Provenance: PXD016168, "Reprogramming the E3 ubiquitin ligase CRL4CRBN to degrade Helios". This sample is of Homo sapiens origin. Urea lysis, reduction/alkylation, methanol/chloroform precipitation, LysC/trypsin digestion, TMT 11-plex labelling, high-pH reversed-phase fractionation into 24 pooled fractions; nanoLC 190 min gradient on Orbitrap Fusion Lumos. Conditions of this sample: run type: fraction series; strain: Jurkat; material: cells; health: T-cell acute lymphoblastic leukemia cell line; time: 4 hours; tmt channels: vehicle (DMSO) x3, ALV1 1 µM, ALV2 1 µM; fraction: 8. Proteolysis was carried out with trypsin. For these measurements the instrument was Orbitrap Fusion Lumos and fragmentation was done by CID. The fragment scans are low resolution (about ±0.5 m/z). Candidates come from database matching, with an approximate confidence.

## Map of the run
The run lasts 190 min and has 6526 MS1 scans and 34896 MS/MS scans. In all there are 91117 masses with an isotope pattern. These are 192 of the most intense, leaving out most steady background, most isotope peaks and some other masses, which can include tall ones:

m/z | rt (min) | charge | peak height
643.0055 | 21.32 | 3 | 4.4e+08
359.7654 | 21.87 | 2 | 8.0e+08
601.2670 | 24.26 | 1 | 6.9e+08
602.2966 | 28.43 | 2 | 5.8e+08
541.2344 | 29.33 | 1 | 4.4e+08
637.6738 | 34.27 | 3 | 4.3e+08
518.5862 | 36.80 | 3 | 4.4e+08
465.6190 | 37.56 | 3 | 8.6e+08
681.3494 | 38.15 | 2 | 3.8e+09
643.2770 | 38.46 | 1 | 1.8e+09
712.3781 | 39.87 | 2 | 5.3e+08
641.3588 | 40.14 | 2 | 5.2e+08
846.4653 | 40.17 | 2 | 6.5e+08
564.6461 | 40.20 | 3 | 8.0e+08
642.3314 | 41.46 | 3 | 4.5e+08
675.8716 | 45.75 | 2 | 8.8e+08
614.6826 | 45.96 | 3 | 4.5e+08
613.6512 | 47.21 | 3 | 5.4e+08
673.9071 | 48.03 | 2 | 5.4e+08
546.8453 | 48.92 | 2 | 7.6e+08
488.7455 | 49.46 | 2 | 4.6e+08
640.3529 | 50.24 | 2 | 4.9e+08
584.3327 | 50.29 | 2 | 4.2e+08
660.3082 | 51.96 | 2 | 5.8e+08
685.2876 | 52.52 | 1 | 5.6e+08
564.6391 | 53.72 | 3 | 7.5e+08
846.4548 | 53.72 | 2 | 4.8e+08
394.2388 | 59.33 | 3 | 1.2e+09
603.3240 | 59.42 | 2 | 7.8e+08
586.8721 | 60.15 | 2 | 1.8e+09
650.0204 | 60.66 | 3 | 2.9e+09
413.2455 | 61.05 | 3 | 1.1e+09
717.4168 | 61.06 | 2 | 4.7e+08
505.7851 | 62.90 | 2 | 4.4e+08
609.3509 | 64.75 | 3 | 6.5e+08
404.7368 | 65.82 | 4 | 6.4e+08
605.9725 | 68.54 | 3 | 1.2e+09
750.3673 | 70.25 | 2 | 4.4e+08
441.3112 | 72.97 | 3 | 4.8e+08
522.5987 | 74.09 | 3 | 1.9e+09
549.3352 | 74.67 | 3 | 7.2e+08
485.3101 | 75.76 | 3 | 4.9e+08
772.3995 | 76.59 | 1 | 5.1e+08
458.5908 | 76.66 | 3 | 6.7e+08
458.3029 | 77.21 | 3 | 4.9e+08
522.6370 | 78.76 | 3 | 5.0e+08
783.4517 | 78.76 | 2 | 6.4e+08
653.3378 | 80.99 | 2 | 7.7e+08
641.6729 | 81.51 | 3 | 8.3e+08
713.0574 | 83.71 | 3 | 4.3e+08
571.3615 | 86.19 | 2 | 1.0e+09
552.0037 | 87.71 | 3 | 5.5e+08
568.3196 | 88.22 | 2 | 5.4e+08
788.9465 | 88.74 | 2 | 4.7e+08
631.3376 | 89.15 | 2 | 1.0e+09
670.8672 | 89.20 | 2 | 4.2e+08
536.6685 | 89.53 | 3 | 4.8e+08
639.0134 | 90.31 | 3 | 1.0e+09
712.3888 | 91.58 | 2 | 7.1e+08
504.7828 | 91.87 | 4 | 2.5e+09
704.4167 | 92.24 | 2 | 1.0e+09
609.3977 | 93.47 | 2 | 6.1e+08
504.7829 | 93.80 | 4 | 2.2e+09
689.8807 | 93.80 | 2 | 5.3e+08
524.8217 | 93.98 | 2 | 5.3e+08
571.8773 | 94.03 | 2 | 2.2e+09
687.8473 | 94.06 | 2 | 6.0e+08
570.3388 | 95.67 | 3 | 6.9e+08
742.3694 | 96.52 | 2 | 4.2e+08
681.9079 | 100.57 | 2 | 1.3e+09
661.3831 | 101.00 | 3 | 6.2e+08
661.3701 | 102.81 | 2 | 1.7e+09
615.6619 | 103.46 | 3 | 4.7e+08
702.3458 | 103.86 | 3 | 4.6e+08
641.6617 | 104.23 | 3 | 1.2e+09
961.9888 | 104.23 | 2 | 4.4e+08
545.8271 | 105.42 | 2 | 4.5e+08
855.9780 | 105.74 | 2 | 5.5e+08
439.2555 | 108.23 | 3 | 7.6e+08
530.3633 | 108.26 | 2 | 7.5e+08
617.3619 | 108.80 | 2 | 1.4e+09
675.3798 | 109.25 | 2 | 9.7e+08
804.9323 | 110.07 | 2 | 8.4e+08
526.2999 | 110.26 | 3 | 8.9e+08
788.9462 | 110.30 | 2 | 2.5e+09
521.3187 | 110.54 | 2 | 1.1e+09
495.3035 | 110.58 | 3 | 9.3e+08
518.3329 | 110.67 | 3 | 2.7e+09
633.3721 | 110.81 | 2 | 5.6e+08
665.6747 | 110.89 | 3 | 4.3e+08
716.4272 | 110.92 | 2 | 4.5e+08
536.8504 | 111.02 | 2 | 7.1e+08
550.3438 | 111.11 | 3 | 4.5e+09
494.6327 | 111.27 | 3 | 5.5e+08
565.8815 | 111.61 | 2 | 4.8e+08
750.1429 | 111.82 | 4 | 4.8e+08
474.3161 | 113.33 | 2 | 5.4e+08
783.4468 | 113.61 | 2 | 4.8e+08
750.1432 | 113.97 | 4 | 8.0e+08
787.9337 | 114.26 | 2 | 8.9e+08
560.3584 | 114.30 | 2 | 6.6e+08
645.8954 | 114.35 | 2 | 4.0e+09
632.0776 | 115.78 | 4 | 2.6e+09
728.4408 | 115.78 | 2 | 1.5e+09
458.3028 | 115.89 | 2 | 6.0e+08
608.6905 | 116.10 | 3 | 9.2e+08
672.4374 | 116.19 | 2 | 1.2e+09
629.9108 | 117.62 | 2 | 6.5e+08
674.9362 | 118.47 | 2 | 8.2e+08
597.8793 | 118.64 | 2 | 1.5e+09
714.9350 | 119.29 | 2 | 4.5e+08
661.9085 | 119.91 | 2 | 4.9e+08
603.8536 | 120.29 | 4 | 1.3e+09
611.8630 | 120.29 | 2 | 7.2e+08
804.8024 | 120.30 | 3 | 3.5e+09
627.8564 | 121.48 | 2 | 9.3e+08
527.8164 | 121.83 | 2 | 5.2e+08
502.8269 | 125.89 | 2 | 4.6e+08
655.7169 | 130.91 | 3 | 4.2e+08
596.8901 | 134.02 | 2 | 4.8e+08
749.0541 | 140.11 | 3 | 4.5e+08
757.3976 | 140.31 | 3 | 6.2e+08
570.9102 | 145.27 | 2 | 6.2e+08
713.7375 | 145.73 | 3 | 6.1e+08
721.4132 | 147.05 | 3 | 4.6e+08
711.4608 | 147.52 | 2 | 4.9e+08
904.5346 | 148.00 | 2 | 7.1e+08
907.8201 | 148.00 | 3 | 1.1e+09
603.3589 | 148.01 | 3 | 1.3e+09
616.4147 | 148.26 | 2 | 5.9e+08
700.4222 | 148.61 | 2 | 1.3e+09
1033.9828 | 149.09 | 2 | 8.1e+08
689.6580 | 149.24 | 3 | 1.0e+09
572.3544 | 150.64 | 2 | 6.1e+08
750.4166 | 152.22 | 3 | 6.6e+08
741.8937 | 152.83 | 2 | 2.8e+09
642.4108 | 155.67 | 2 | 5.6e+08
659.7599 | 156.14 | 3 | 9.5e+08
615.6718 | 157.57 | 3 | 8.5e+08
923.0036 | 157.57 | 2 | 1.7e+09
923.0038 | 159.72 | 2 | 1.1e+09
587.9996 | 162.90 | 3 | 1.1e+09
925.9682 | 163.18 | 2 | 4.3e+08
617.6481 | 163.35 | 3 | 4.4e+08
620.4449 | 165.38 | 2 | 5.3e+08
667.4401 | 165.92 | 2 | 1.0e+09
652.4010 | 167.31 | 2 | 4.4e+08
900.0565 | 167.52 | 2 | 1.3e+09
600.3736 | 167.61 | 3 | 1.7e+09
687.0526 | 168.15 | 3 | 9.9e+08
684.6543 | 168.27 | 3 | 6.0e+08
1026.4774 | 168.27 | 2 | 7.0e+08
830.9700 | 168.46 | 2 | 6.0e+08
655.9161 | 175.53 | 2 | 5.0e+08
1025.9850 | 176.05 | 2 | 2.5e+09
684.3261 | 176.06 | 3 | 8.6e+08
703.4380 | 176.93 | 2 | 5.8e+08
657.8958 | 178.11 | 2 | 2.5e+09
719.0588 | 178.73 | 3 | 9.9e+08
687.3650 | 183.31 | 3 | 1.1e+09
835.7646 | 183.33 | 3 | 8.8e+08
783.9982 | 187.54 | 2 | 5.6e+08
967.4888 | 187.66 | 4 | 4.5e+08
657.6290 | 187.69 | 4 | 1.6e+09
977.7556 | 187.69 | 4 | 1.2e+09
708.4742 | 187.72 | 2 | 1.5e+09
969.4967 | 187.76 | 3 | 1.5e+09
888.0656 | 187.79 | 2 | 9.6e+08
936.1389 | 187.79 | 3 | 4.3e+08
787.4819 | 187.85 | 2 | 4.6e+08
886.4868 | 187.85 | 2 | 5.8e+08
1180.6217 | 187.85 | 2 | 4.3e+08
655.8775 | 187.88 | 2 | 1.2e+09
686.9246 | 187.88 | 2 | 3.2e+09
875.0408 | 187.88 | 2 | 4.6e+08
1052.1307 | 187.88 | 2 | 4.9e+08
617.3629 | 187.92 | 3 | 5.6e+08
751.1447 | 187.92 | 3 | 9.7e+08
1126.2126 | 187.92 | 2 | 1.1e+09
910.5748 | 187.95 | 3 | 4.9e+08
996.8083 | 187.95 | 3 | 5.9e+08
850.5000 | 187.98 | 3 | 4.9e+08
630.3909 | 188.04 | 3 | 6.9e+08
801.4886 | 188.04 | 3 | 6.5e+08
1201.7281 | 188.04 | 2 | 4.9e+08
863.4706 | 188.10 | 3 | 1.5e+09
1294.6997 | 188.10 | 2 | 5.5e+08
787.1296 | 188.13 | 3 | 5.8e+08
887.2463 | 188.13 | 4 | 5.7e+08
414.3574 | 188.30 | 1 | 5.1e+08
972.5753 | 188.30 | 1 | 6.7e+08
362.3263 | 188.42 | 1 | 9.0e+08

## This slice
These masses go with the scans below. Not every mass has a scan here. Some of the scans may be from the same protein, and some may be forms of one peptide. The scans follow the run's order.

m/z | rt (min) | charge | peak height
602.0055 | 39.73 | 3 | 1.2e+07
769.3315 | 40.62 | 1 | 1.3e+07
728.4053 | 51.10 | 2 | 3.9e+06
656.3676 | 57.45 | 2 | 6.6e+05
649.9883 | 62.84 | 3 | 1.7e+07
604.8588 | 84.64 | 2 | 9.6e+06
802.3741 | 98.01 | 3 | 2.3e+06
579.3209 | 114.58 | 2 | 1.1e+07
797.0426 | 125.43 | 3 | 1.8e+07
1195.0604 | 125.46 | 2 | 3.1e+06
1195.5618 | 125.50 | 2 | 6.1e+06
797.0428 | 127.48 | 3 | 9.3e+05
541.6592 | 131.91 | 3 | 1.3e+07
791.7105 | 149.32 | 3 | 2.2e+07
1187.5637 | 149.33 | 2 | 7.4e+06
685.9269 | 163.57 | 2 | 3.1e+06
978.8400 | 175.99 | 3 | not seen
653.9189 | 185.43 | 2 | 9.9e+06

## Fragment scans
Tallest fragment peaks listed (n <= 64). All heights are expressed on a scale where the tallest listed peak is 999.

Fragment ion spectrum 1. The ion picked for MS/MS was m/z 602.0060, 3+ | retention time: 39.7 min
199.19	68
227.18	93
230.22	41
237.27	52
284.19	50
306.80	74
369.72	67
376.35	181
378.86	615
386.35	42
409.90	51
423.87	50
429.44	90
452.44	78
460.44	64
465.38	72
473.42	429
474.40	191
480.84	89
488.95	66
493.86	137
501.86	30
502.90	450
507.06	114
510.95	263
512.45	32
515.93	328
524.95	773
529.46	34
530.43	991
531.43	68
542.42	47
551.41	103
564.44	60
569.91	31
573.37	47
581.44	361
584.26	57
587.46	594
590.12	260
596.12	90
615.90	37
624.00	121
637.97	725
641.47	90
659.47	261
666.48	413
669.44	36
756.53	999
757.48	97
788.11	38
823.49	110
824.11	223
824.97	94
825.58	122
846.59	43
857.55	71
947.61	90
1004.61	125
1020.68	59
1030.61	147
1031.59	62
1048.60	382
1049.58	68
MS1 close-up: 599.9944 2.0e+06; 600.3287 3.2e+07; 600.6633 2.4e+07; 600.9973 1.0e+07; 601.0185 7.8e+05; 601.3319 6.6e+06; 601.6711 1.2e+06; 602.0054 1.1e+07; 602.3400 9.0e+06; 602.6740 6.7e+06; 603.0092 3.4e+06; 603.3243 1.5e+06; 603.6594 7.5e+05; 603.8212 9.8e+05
Peak assignments:
y(1): 376.35
y(2): 473.42
y(2)++: 237.27
y(3): 530.43
y(4): 659.47
y(5): 756.53
y(5)++: 378.86
y(6): 857.55
y(6)++: 429.44
b(1): 386.35
b(3)++: 306.80
b(5): 846.59
b(5)++: 423.87
b(6): 947.61
b(7): 1048.60
b(7)++: 524.95
b(8)++: 573.37
b(9)++: 637.97
b(10)++: 666.48
y(3)-H2O: 512.45
y(4)-H2O: 641.47
b(7)-H2O: 1030.61
b(7)-H2O++: 515.93
b(8)-H2O++: 564.44
prec-H2O+++: 596.12
y(3) M+1: 531.43
y(5) M+1: 757.48
b(7) M+1: 1049.58
Top candidate: [+229.1629]-RPESFTTPEGPK[+229.1629]
Confidence: 99%
Source protein: Histone RNA hairpin-binding protein (SLBP, Q14493)

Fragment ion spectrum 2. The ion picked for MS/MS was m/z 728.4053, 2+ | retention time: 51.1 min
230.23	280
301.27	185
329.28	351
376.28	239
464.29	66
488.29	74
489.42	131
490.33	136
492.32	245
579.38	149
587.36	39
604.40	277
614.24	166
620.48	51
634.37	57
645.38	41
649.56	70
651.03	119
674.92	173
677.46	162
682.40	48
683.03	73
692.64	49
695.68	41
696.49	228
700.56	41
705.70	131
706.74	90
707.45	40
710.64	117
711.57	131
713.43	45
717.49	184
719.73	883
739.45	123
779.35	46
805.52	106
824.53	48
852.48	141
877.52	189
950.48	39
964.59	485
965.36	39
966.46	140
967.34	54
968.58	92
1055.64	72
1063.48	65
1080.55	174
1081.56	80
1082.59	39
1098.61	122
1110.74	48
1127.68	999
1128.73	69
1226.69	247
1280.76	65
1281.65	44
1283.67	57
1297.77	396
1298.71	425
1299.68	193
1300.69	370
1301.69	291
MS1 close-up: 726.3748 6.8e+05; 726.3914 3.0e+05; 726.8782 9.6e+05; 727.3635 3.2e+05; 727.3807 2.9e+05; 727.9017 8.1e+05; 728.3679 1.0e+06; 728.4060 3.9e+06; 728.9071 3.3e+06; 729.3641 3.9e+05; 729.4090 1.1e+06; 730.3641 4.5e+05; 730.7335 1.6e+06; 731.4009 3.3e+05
Peak assignments:
y(1): 376.28
y(2): 490.33
y(3): 604.40
y(4): 717.49
y(5): 877.52
y(6): 964.59
y(7): 1127.68
b(1): 329.28
b(2): 492.32
b(3): 579.38
b(4): 739.45
b(5): 852.48
b(6): 966.46
b(7): 1080.55
y(3)-NH3: 587.36
y(4)-NH3: 700.56
b(7)-NH3: 1063.48
a(1): 301.27
a(2): 464.29
a(5): 824.53
prec-H2O++: 719.73
b(6) M+1: 967.34
b(7) M+1: 1081.56
y(7) M+1: 1128.73
Top candidate: [+229.1629]-VYSC[+57.0215]LNNK[+229.1629]
Confidence: 99%
Source protein: Telomere-associated protein RIF1 (RIF1, Q5UIP0)

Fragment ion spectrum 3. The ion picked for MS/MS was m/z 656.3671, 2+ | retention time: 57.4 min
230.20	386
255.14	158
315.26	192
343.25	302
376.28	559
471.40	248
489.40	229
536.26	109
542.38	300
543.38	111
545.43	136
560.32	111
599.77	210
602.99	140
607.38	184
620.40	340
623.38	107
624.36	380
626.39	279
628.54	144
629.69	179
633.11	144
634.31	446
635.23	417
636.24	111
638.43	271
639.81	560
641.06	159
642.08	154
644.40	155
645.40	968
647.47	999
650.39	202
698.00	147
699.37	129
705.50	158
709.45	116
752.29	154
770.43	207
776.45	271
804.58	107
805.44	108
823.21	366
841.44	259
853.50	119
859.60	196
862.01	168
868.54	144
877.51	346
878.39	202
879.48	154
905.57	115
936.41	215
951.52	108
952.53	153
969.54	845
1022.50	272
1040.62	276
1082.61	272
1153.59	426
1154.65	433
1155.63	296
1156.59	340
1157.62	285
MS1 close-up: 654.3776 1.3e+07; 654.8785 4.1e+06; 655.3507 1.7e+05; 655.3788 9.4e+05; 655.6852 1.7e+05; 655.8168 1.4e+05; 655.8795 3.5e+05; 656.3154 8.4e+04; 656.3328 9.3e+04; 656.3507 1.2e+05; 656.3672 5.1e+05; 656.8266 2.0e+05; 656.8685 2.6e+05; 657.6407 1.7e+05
Peak assignments:
y(4): 536.26
y(5): 607.38
y(6): 770.43
y(7): 841.44
y(8): 969.54
b(1): 343.25
b(2): 471.40
b(3): 542.38
b(4): 705.50
b(5): 776.45
b(6): 877.51
b(7): 1040.62
y(2)-NH3: 255.14
y(8)-H2O: 951.52
b(6)-H2O: 859.60
b(7)-H2O: 1022.50
a(1): 315.26
prec-H2O++: 647.47
b(3) M+1: 543.38
b(6) M+1: 878.39
Top candidate: [+229.1629]-IQAYATYPR
Confidence: 99%
Source protein: ATP-dependent DNA helicase DDX31 (DDX31, Q9H8H2)

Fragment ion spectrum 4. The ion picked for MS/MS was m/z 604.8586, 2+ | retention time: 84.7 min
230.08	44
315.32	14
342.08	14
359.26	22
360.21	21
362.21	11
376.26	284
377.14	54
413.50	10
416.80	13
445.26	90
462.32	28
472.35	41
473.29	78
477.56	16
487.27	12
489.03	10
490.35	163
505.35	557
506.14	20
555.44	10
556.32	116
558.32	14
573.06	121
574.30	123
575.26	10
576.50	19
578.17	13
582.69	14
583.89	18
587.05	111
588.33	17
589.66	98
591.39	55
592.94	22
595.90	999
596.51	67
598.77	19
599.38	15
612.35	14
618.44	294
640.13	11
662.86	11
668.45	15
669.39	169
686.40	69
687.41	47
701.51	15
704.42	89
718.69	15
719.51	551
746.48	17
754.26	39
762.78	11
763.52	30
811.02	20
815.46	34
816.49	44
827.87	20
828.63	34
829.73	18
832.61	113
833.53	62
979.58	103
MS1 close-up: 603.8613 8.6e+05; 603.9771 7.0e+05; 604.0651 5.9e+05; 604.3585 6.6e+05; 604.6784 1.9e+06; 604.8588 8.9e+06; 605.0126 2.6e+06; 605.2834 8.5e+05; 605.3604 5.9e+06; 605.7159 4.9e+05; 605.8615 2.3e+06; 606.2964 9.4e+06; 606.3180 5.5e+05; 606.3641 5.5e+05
Peak assignments:
y(1): 376.26
y(2): 505.35
y(3): 618.44
y(4): 719.51
y(5): 832.61
y(6): 979.58
b(2): 230.08
b(4): 490.35
b(5): 591.39
b(6): 704.42
b(4)-H2O: 472.35
b(4)-NH3: 473.29
b(5)-NH3: 574.30
b(6)-H2O: 686.40
b(7)-NH3: 816.49
a(4): 462.32
prec-H2O++: 595.90
b(5)-NH3 M+1: 575.26
Top candidate: QTFITLEK[+229.1629]
Confidence: 99%
Source protein: Telomere-associated protein RIF1 (RIF1, Q5UIP0)

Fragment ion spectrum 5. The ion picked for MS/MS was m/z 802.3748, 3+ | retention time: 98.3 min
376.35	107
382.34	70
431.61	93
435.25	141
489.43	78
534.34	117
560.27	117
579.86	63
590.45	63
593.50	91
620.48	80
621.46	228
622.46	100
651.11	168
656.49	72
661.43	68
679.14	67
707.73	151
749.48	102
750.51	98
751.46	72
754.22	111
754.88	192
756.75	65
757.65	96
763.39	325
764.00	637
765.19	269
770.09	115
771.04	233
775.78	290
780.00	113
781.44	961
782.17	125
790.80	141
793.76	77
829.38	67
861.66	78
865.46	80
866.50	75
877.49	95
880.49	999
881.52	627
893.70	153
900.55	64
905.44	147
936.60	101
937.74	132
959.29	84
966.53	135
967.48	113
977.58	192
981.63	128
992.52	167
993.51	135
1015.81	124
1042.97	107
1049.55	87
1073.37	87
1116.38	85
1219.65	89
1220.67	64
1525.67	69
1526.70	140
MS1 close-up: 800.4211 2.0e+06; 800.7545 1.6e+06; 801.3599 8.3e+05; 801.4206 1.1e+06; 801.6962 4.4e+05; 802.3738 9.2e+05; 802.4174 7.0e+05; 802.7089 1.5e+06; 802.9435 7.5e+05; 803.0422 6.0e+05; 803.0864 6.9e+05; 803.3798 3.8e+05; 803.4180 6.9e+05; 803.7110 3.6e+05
Peak assignments:
y(3): 435.25
y(4): 534.34
y(5): 621.46
y(7): 865.46
y(8): 966.53
y(13): 1525.67
y(13)++: 763.39
b(5): 781.44
b(6): 880.49
b(7): 977.58
b(7)++: 489.43
b(12)++: 771.04
b(15)++: 936.60
b(17)++: 1042.97
b(18)++: 1116.38
y(5) M+1: 622.46
b(6) M+1: 881.52
Top candidate: [+229.1629]-ESM[+15.9949]STVPADFETDESVLM[+15.9949]R
Confidence: 99%
Source protein: Histone RNA hairpin-binding protein (SLBP, Q14493)

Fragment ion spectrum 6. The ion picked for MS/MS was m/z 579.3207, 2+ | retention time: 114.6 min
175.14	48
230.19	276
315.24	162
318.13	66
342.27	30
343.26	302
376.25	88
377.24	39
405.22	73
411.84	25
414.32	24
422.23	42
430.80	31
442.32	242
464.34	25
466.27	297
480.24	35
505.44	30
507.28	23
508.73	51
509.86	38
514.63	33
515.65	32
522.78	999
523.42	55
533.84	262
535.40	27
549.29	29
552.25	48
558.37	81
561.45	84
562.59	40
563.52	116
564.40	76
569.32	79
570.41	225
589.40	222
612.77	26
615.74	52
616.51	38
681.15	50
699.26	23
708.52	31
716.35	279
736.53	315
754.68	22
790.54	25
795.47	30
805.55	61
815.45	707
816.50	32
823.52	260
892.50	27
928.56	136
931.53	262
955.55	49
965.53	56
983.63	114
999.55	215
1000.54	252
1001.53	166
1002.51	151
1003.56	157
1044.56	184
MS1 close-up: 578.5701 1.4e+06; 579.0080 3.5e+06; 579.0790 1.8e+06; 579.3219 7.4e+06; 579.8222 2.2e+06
Peak assignments:
y(1): 175.14
y(3): 422.23
y(4): 569.32
y(5): 716.35
y(6): 815.45
b(1): 343.26
b(2): 442.32
b(3): 589.40
b(4): 736.53
b(5): 823.52
b(6): 983.63
y(2)-NH3: 318.13
y(3)-NH3: 405.22
y(4)-NH3: 552.25
y(5)-NH3: 699.26
b(5)-H2O: 805.55
b(6)-H2O: 965.53
a(1): 315.24
a(2): 414.32
a(3): 561.45
a(4): 708.52
a(6): 955.55
prec-H2O++: 570.41
y(6) M+1: 816.50
Top candidate: [+229.1629]-IVFFSC[+57.0215]R
Confidence: 50%
Competing matches: [+229.1629]-LVFFSC[+57.0215]R (prob. 50%)
Leucine and isoleucine cannot be told apart here.
Source protein: Repressor of RNA polymerase III transcription MAF1 homolog (MAF1, Q9H063) (or a close relative)

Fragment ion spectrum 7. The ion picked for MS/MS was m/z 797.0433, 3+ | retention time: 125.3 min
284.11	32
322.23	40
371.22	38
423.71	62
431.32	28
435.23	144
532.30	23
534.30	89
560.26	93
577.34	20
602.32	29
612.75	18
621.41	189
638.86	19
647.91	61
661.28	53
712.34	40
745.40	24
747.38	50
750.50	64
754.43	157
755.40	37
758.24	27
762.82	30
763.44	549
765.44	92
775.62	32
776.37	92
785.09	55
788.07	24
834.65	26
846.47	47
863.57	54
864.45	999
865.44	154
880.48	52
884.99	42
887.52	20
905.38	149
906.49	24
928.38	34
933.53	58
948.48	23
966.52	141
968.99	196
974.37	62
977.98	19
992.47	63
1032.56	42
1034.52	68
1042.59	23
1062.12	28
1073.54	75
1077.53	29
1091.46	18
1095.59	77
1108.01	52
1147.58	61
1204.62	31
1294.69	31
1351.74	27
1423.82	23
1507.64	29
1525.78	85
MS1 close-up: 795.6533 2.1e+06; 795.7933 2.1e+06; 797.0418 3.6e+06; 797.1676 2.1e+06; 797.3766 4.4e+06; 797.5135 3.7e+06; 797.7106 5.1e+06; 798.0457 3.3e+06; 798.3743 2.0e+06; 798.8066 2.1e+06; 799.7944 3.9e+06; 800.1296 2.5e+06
Compared with scan 5, this peptide measures about 15.99 Da lighter. The peaks in common include scan 5's y(3), y(4), y(5), y(7), y(8) and y(13). Shifted by that mass, divided by the ion's charge: scan 5's b(5) to 765.44, b(6) to 864.45, b(15)++ to 928.38, b(17)++ to 1034.52, b(18)++ to 1108.01.
Peak assignments:
y(2): 322.23
y(3): 435.23
y(4): 534.30
y(5): 621.41
y(6): 750.50
y(7): 865.44
y(8): 966.52
y(9): 1095.59
y(13): 1525.78
y(15)++: 863.57
b(3): 577.34
b(5): 765.44
b(6): 864.45
b(8): 1032.56
b(9): 1147.58
b(10): 1294.69
b(10)++: 647.91
b(11): 1423.82
b(11)++: 712.34
b(14)++: 884.99
b(15)++: 928.38
b(17)++: 1034.52
b(18)++: 1108.01
y(8)-H2O: 948.48
y(9)-H2O: 1077.53
b(5)-H2O: 747.38
b(6)-H2O: 846.47
b(16)-H2O++: 968.99
a(7): 933.53
Top candidate: [+229.1629]-ESMSTVPADFETDESVLM[+15.9949]R
Confidence: 99%
Source protein: Histone RNA hairpin-binding protein (SLBP, Q14493)

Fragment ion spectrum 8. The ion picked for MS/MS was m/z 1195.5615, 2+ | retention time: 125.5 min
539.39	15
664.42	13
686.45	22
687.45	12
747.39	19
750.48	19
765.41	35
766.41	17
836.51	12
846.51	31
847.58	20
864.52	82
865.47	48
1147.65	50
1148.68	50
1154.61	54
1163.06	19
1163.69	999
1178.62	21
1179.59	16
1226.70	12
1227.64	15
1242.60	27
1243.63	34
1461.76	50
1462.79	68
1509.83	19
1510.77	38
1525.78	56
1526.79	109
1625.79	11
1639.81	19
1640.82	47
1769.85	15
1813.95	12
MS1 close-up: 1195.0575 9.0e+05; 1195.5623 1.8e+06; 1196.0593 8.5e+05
Peak assignments:
y(6): 750.48
y(7): 865.47
y(10): 1242.60
y(13): 1525.78
b(4): 664.42
b(5): 765.41
b(6): 864.52
b(9): 1147.65
b(13): 1639.81
b(5)-H2O: 747.39
b(6)-H2O: 846.51
b(5) M+1: 766.41
b(6)-H2O M+1: 847.58
Top candidate: [+229.1629]-ESMSTVPADFETDESVLM[+15.9949]R picked at isotope +1
Confidence: 90%
Source protein: Histone RNA hairpin-binding protein (SLBP, Q14493)

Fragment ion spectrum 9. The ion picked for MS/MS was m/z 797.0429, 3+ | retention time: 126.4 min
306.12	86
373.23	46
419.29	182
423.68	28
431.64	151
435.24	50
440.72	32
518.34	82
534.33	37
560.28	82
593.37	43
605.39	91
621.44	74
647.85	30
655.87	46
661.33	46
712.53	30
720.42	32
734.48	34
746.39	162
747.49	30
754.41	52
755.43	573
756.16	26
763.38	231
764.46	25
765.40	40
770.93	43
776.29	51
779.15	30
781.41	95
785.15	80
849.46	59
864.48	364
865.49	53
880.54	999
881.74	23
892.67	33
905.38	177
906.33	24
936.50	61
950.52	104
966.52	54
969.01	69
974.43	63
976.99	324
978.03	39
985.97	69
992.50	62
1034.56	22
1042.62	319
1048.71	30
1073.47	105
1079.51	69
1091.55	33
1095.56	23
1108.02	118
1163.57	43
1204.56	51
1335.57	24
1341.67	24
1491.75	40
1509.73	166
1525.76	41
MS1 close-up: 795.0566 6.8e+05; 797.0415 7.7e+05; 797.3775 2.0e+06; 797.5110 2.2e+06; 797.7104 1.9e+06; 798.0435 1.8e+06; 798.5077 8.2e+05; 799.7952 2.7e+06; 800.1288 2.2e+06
Against scan 5, this peptide measures about 16.00 Da lighter. Shared peaks include that scan's b(5), b(6), b(12)++, b(15)++ and b(17)++. Shifted by that mass, divided by the ion's charge: that scan's b(18)++ to 1108.02, y(3) to 419.29, y(4) to 518.34, y(5) to 605.39, y(7) to 849.46.
Peak assignments:
y(2): 306.12
y(3): 419.29
y(4): 518.34
y(5): 605.39
y(6): 734.48
y(7): 849.46
y(8): 950.52
y(9): 1079.51
y(11): 1341.67
y(13): 1509.73
y(13)++: 755.43
b(3): 593.37
b(5): 781.41
b(6): 880.54
b(9): 1163.57
b(10)++: 655.87
b(11)++: 720.42
b(12)++: 770.93
b(15)++: 936.50
b(16)++: 985.97
b(17)++: 1042.62
b(18)++: 1108.02
y(13)-H2O: 1491.75
y(13)-H2O++: 746.39
b(5)-H2O: 763.38
b(16)-H2O++: 976.99
b(5)-H2O M+1: 764.46
Top candidate: [+229.1629]-ESM[+15.9949]STVPADFETDESVLMR
Confidence: 99%
Source protein: Histone RNA hairpin-binding protein (SLBP, Q14493)

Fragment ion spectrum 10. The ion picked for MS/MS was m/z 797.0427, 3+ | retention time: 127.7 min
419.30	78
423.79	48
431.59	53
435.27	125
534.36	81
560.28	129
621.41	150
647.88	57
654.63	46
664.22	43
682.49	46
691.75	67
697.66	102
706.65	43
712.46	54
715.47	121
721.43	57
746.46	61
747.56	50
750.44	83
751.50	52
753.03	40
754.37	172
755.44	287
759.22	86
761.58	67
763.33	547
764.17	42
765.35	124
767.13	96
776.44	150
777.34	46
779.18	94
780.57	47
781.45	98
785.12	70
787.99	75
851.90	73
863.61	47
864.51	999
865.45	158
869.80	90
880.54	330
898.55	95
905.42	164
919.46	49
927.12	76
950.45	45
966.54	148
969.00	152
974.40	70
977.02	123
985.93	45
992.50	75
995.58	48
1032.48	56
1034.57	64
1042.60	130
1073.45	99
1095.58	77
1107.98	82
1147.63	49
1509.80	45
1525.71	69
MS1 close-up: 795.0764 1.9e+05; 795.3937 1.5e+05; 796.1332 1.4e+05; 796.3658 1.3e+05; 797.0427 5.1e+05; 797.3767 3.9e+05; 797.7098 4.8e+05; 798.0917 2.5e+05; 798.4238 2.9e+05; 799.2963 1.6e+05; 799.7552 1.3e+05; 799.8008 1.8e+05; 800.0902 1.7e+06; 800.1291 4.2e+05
Same precursor as scan 7, but 2 min later. Shared peaks include that scan's y(4), y(5), y(6), y(7), y(8), y(9), y(13) and y(15)++.
Peak assignments:
y(3): 435.27
y(4): 534.36
y(5): 621.41
y(6): 750.44
y(7): 865.45
y(8): 966.54
y(9): 1095.58
y(13): 1525.71
y(15)++: 863.61
b(4): 664.22
b(5): 765.35
b(6): 864.51
b(8): 1032.48
b(9): 1147.63
b(10)++: 647.88
b(11)++: 712.46
b(17)++: 1034.57
b(18)++: 1107.98
b(3)-NH3: 560.28
b(15)-H2O++: 919.46
b(16)-H2O++: 969.00
y(13)++ or b(12)++: 763.33
y(6) M+1: 751.50
Top candidate: [+229.1629]-ESMSTVPADFETDESVLM[+15.9949]R
Confidence: 99%
Source protein: Histone RNA hairpin-binding protein (SLBP, Q14493)

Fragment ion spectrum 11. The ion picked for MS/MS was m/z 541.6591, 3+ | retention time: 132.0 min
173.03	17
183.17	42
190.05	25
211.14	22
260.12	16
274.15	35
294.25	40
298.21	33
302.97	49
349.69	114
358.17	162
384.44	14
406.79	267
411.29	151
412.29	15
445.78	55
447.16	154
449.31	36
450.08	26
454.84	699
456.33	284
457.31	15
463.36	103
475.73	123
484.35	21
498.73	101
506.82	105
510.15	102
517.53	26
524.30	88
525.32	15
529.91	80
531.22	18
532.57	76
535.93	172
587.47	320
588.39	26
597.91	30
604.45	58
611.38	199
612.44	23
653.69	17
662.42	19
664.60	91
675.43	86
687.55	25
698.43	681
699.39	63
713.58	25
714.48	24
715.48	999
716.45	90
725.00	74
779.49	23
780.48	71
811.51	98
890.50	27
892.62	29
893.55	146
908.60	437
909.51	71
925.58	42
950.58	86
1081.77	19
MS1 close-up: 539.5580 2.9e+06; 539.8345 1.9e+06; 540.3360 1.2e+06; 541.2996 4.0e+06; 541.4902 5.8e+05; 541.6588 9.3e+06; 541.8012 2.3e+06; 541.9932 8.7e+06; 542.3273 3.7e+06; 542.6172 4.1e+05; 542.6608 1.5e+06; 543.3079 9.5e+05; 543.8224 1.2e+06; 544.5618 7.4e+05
Peak assignments:
y(2): 274.15
y(3): 411.29
y(4): 524.30
y(5): 611.38
y(6): 698.43
y(6)++: 349.69
y(7): 811.51
y(8): 908.60
y(8)++: 454.84
b(2): 456.33
b(3): 587.47
b(4): 715.48
b(6): 925.58
b(6)++: 463.36
b(7)++: 506.82
b(10)++: 675.43
b(11)++: 725.00
y(8)-H2O++: 445.78
b(9)-H2O++: 597.91
prec-H2O+++: 535.93
y(3) M+1: 412.29
b(2) M+1: 457.31
y(4) M+1: 525.32
b(3) M+1: 588.39
y(5) M+1: 612.44
y(6) M+1: 699.39
b(4) M+1: 716.45
y(8) M+1: 909.51
Top candidate: [+229.1629]-LLMQPLSSIHVR
Confidence: 99%
Source protein: Telomere-associated protein RIF1 (RIF1, Q5UIP0)

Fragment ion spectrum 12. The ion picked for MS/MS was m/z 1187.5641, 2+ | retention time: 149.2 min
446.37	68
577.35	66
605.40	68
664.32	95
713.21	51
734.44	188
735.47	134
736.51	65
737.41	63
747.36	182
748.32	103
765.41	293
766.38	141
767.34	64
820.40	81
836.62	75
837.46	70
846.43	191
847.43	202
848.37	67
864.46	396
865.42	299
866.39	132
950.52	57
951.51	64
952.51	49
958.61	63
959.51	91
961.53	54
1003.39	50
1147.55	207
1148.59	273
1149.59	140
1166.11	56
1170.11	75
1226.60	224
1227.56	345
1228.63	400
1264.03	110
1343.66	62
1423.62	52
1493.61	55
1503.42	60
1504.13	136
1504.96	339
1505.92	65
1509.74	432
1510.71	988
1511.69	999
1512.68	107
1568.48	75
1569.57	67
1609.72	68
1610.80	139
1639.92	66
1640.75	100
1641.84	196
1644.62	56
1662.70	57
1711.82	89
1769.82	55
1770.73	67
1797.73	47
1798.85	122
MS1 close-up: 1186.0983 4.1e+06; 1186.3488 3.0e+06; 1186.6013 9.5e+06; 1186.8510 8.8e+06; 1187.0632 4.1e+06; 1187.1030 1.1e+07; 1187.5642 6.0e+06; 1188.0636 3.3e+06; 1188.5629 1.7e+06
Peak assignments:
y(5): 605.40
y(6): 734.44
y(8): 950.52
y(10): 1226.60
y(13): 1509.74
b(2): 446.37
b(3): 577.35
b(4): 664.32
b(5): 765.41
b(6): 864.46
b(7): 961.53
b(9): 1147.55
b(11): 1423.62
b(13): 1639.92
b(5)-H2O: 747.36
b(6)-H2O: 846.43
b(6)-NH3: 847.43
a(6): 836.62
b(5)-H2O M+1: 748.32
b(5) M+1: 766.38
b(6)-NH3 M+1: 848.37
Top candidate: [+229.1629]-ESMSTVPADFETDESVLMR picked at isotope +1
Confidence: 99%
Source protein: Histone RNA hairpin-binding protein (SLBP, Q14493)

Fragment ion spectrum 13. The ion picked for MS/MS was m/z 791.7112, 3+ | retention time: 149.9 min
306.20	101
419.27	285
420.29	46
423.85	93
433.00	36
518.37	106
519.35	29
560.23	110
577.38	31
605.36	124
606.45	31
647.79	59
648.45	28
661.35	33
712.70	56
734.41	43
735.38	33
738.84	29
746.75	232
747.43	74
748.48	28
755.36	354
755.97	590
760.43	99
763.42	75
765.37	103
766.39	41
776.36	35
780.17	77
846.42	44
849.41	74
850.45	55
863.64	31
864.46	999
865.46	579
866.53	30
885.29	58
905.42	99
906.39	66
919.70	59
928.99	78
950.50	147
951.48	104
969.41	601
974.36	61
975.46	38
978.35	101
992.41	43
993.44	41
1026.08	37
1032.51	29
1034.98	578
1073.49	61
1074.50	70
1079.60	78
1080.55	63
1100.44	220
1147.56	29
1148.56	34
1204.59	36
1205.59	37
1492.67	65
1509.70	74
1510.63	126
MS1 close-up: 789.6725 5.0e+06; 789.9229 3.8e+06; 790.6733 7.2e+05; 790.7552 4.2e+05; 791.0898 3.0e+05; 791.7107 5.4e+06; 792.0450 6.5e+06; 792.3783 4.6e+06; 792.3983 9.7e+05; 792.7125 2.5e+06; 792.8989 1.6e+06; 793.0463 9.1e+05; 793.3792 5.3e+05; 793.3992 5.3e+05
Relative to scan 10, this peptide measures about 15.99 Da lighter. Shared peaks include that scan's b(5), b(6), b(8), b(9), b(10)++ and b(17)++. Moved by the same mass, divided by the ion's charge: scan 10's b(18)++ to 1100.44, y(3) to 419.27, y(4) to 518.37, y(5) to 605.36, y(6) to 734.41.
Peak assignments:
y(2): 306.20
y(3): 419.27
y(4): 518.37
y(5): 605.36
y(6): 734.41
y(7): 849.41
y(8): 950.50
y(9): 1079.60
y(13): 1509.70
y(13)++: 755.36
b(3): 577.38
b(5): 765.37
b(6): 864.46
b(8): 1032.51
b(9): 1147.56
b(10)++: 647.79
b(16)++: 978.35
b(17)++: 1034.98
b(18)++: 1100.44
y(13)-NH3: 1492.67
y(13)-H2O++ or y(13)-NH3++: 746.75
b(16)-H2O++ or b(16)-NH3++: 969.41
y(3) M+1: 420.29
y(4) M+1: 519.35
y(5) M+1: 606.45
b(5) M+1: 766.39
b(6) M+1: 865.46
y(8) M+1: 951.48
y(9) M+1: 1080.55
Top candidate: [+229.1629]-ESMSTVPADFETDESVLMR
Confidence: 99%
Source protein: Histone RNA hairpin-binding protein (SLBP, Q14493)

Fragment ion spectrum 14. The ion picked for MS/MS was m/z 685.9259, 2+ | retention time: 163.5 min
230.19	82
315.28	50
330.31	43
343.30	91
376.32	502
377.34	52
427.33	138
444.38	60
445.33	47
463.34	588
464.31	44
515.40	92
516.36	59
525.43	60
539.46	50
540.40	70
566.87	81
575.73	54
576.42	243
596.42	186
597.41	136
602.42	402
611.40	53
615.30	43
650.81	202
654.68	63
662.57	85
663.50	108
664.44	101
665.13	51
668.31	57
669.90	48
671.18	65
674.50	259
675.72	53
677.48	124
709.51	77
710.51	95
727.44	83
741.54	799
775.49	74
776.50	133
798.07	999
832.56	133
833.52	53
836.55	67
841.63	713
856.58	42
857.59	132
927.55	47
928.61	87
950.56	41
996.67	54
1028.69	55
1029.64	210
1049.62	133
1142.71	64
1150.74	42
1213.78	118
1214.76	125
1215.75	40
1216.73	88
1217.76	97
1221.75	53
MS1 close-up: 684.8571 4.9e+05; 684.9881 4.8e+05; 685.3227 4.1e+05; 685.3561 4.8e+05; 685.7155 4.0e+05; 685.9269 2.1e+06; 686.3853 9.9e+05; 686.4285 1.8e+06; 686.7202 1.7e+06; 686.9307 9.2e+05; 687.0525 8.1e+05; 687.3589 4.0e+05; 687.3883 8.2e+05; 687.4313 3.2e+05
Peak assignments:
y(1): 376.32
y(2): 539.46
y(3): 596.42
y(4): 709.51
y(5): 856.58
y(6): 927.55
y(7): 1028.69
b(1): 343.30
b(2): 444.38
b(3): 515.40
b(4): 662.57
b(5): 775.49
b(6): 832.56
a(1): 315.28
y(1) M+1: 377.34
b(6) M+1: 833.52
Top candidate: [+229.1629]-LTAFLGYK[+229.1629]
Confidence: 90%
Source protein: Large ribosomal subunit protein uL3 (RPL3, P39023) (or a close relative)

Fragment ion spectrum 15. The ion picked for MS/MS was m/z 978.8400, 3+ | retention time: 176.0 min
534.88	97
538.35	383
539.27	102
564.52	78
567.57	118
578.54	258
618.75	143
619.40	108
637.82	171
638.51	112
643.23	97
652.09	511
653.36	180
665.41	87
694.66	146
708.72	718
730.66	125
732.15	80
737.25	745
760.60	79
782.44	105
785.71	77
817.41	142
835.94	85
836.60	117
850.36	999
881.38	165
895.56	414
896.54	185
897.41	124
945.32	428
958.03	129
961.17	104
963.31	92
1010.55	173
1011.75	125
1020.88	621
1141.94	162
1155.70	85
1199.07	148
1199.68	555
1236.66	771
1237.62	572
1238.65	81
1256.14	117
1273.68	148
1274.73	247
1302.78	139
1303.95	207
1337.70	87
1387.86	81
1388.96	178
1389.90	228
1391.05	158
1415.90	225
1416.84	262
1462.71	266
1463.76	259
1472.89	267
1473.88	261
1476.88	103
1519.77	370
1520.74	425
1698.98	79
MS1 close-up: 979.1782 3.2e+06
Peak assignments:
y(4): 538.35
y(5): 653.36
y(6): 782.44
y(7): 895.56
y(8): 1010.55
y(10): 1236.66
y(12): 1462.71
y(12)++: 732.15
y(13): 1519.77
y(13)++: 760.60
y(23)++: 1303.95
b(8)++: 534.88
b(9): 1155.70
b(9)++: 578.54
b(10): 1302.78
b(10)++: 652.09
b(11): 1415.90
b(11)++: 708.72
b(12): 1472.89
b(12)++: 737.25
b(13)++: 785.71
b(14): 1698.98
b(14)++: 850.36
b(16)++: 963.31
b(17)++: 1020.88
b(19)++: 1141.94
b(20)++: 1199.07
b(21)++: 1256.14
a(11): 1387.86
y(4) M+1: 539.27
y(7) M+1: 896.54
y(10) M+1: 1237.62
y(12) M+1: 1463.76
b(12) M+1: 1473.88
y(13) M+1: 1520.74
Top candidate: [+229.1629]-VSRPQTGLSFLGPEPEDLEDLYSR
Confidence: 99%
Source protein: 26S proteasome regulatory subunit 6B (PSMC4, P43686)

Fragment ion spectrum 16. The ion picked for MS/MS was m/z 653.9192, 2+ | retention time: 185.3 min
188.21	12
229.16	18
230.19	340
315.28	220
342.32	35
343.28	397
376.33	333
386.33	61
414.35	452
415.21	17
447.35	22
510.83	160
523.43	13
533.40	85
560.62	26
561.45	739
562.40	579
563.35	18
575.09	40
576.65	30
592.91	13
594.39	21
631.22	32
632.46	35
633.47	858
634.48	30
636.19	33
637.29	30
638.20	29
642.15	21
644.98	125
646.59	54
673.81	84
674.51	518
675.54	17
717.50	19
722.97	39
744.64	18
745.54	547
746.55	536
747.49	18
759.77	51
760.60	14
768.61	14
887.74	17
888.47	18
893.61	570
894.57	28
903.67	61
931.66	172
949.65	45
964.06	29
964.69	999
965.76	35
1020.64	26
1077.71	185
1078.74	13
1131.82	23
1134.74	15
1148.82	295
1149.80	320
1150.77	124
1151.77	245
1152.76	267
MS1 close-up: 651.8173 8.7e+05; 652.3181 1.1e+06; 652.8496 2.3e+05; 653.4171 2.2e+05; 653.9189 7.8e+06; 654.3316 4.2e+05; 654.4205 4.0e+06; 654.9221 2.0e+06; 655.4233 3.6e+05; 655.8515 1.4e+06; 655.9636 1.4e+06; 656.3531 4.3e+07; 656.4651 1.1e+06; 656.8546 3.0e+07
Peak assignments:
y(1): 376.33
y(3): 633.47
y(4): 746.55
y(5): 893.61
y(5)++: 447.35
y(6): 964.69
b(1): 343.28
b(2): 414.35
b(3): 561.45
b(4): 674.51
b(5): 745.54
b(6): 931.66
a(1): 315.28
a(2): 386.33
a(3): 533.40
a(4): 646.59
a(6): 903.67
prec-H2O++: 644.98
b(2) M+1: 415.21
y(3) M+1: 634.48
b(4) M+1: 675.54
y(4) M+1: 747.49
y(5) M+1: 894.57
y(6) M+1: 965.76
Top candidate: [+229.1629]-IAFIAWK[+229.1629]
Confidence: 99%
Source protein: Telomere-associated protein RIF1 (RIF1, Q5UIP0)

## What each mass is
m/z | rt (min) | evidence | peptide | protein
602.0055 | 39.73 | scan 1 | [+229.1629]-RPESFTTPEGPK[+229.1629] | SLBP
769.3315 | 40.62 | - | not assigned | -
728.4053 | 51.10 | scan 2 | [+229.1629]-VYSC[+57.0215]LNNK[+229.1629] | RIF1
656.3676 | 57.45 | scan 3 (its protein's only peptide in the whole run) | [+229.1629]-IQAYATYPR | DDX31 (rests on one peptide)
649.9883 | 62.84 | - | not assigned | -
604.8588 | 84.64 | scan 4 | QTFITLEK[+229.1629] | RIF1
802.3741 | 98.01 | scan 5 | [+229.1629]-ESM[+15.9949]STVPADFETDESVLM[+15.9949]R | SLBP
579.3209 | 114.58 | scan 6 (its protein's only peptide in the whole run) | [+229.1629]-IVFFSC[+57.0215]R (I or L uncertain) | MAF1 (or a close relative) (rests on one peptide)
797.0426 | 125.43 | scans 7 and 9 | [+229.1629]-ESMSTVPADFETDESVLM[+15.9949]R | SLBP
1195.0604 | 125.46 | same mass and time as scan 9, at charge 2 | [+229.1629]-ESM[+15.9949]STVPADFETDESVLMR | SLBP
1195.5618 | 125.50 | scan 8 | [+229.1629]-ESMSTVPADFETDESVLM[+15.9949]R picked at isotope +1 | SLBP
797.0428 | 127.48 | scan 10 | [+229.1629]-ESMSTVPADFETDESVLM[+15.9949]R | SLBP
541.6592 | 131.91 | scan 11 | [+229.1629]-LLMQPLSSIHVR | RIF1
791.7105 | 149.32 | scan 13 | [+229.1629]-ESMSTVPADFETDESVLMR | SLBP
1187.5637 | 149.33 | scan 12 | [+229.1629]-ESMSTVPADFETDESVLMR picked at isotope +1 | SLBP
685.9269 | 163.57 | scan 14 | [+229.1629]-LTAFLGYK[+229.1629] | RPL3 (or a close relative)
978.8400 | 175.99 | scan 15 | [+229.1629]-VSRPQTGLSFLGPEPEDLEDLYSR | PSMC4
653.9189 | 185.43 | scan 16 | [+229.1629]-IAFIAWK[+229.1629] | RIF1

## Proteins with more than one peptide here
- Scans 1, 5, 7, 8, 9, 10, 12 and 13: 2 peptides of Histone RNA hairpin-binding protein (SLBP, Q14493). These scans cover residues 56-67 and 119-137 of its 270 residues.
- Scans 2, 4, 11 and 16: 4 peptides of Telomere-associated protein RIF1 (RIF1, Q5UIP0). These scans cover residues 292-298, 319-330, 877-884 and 1219-1226 of its 2472 residues.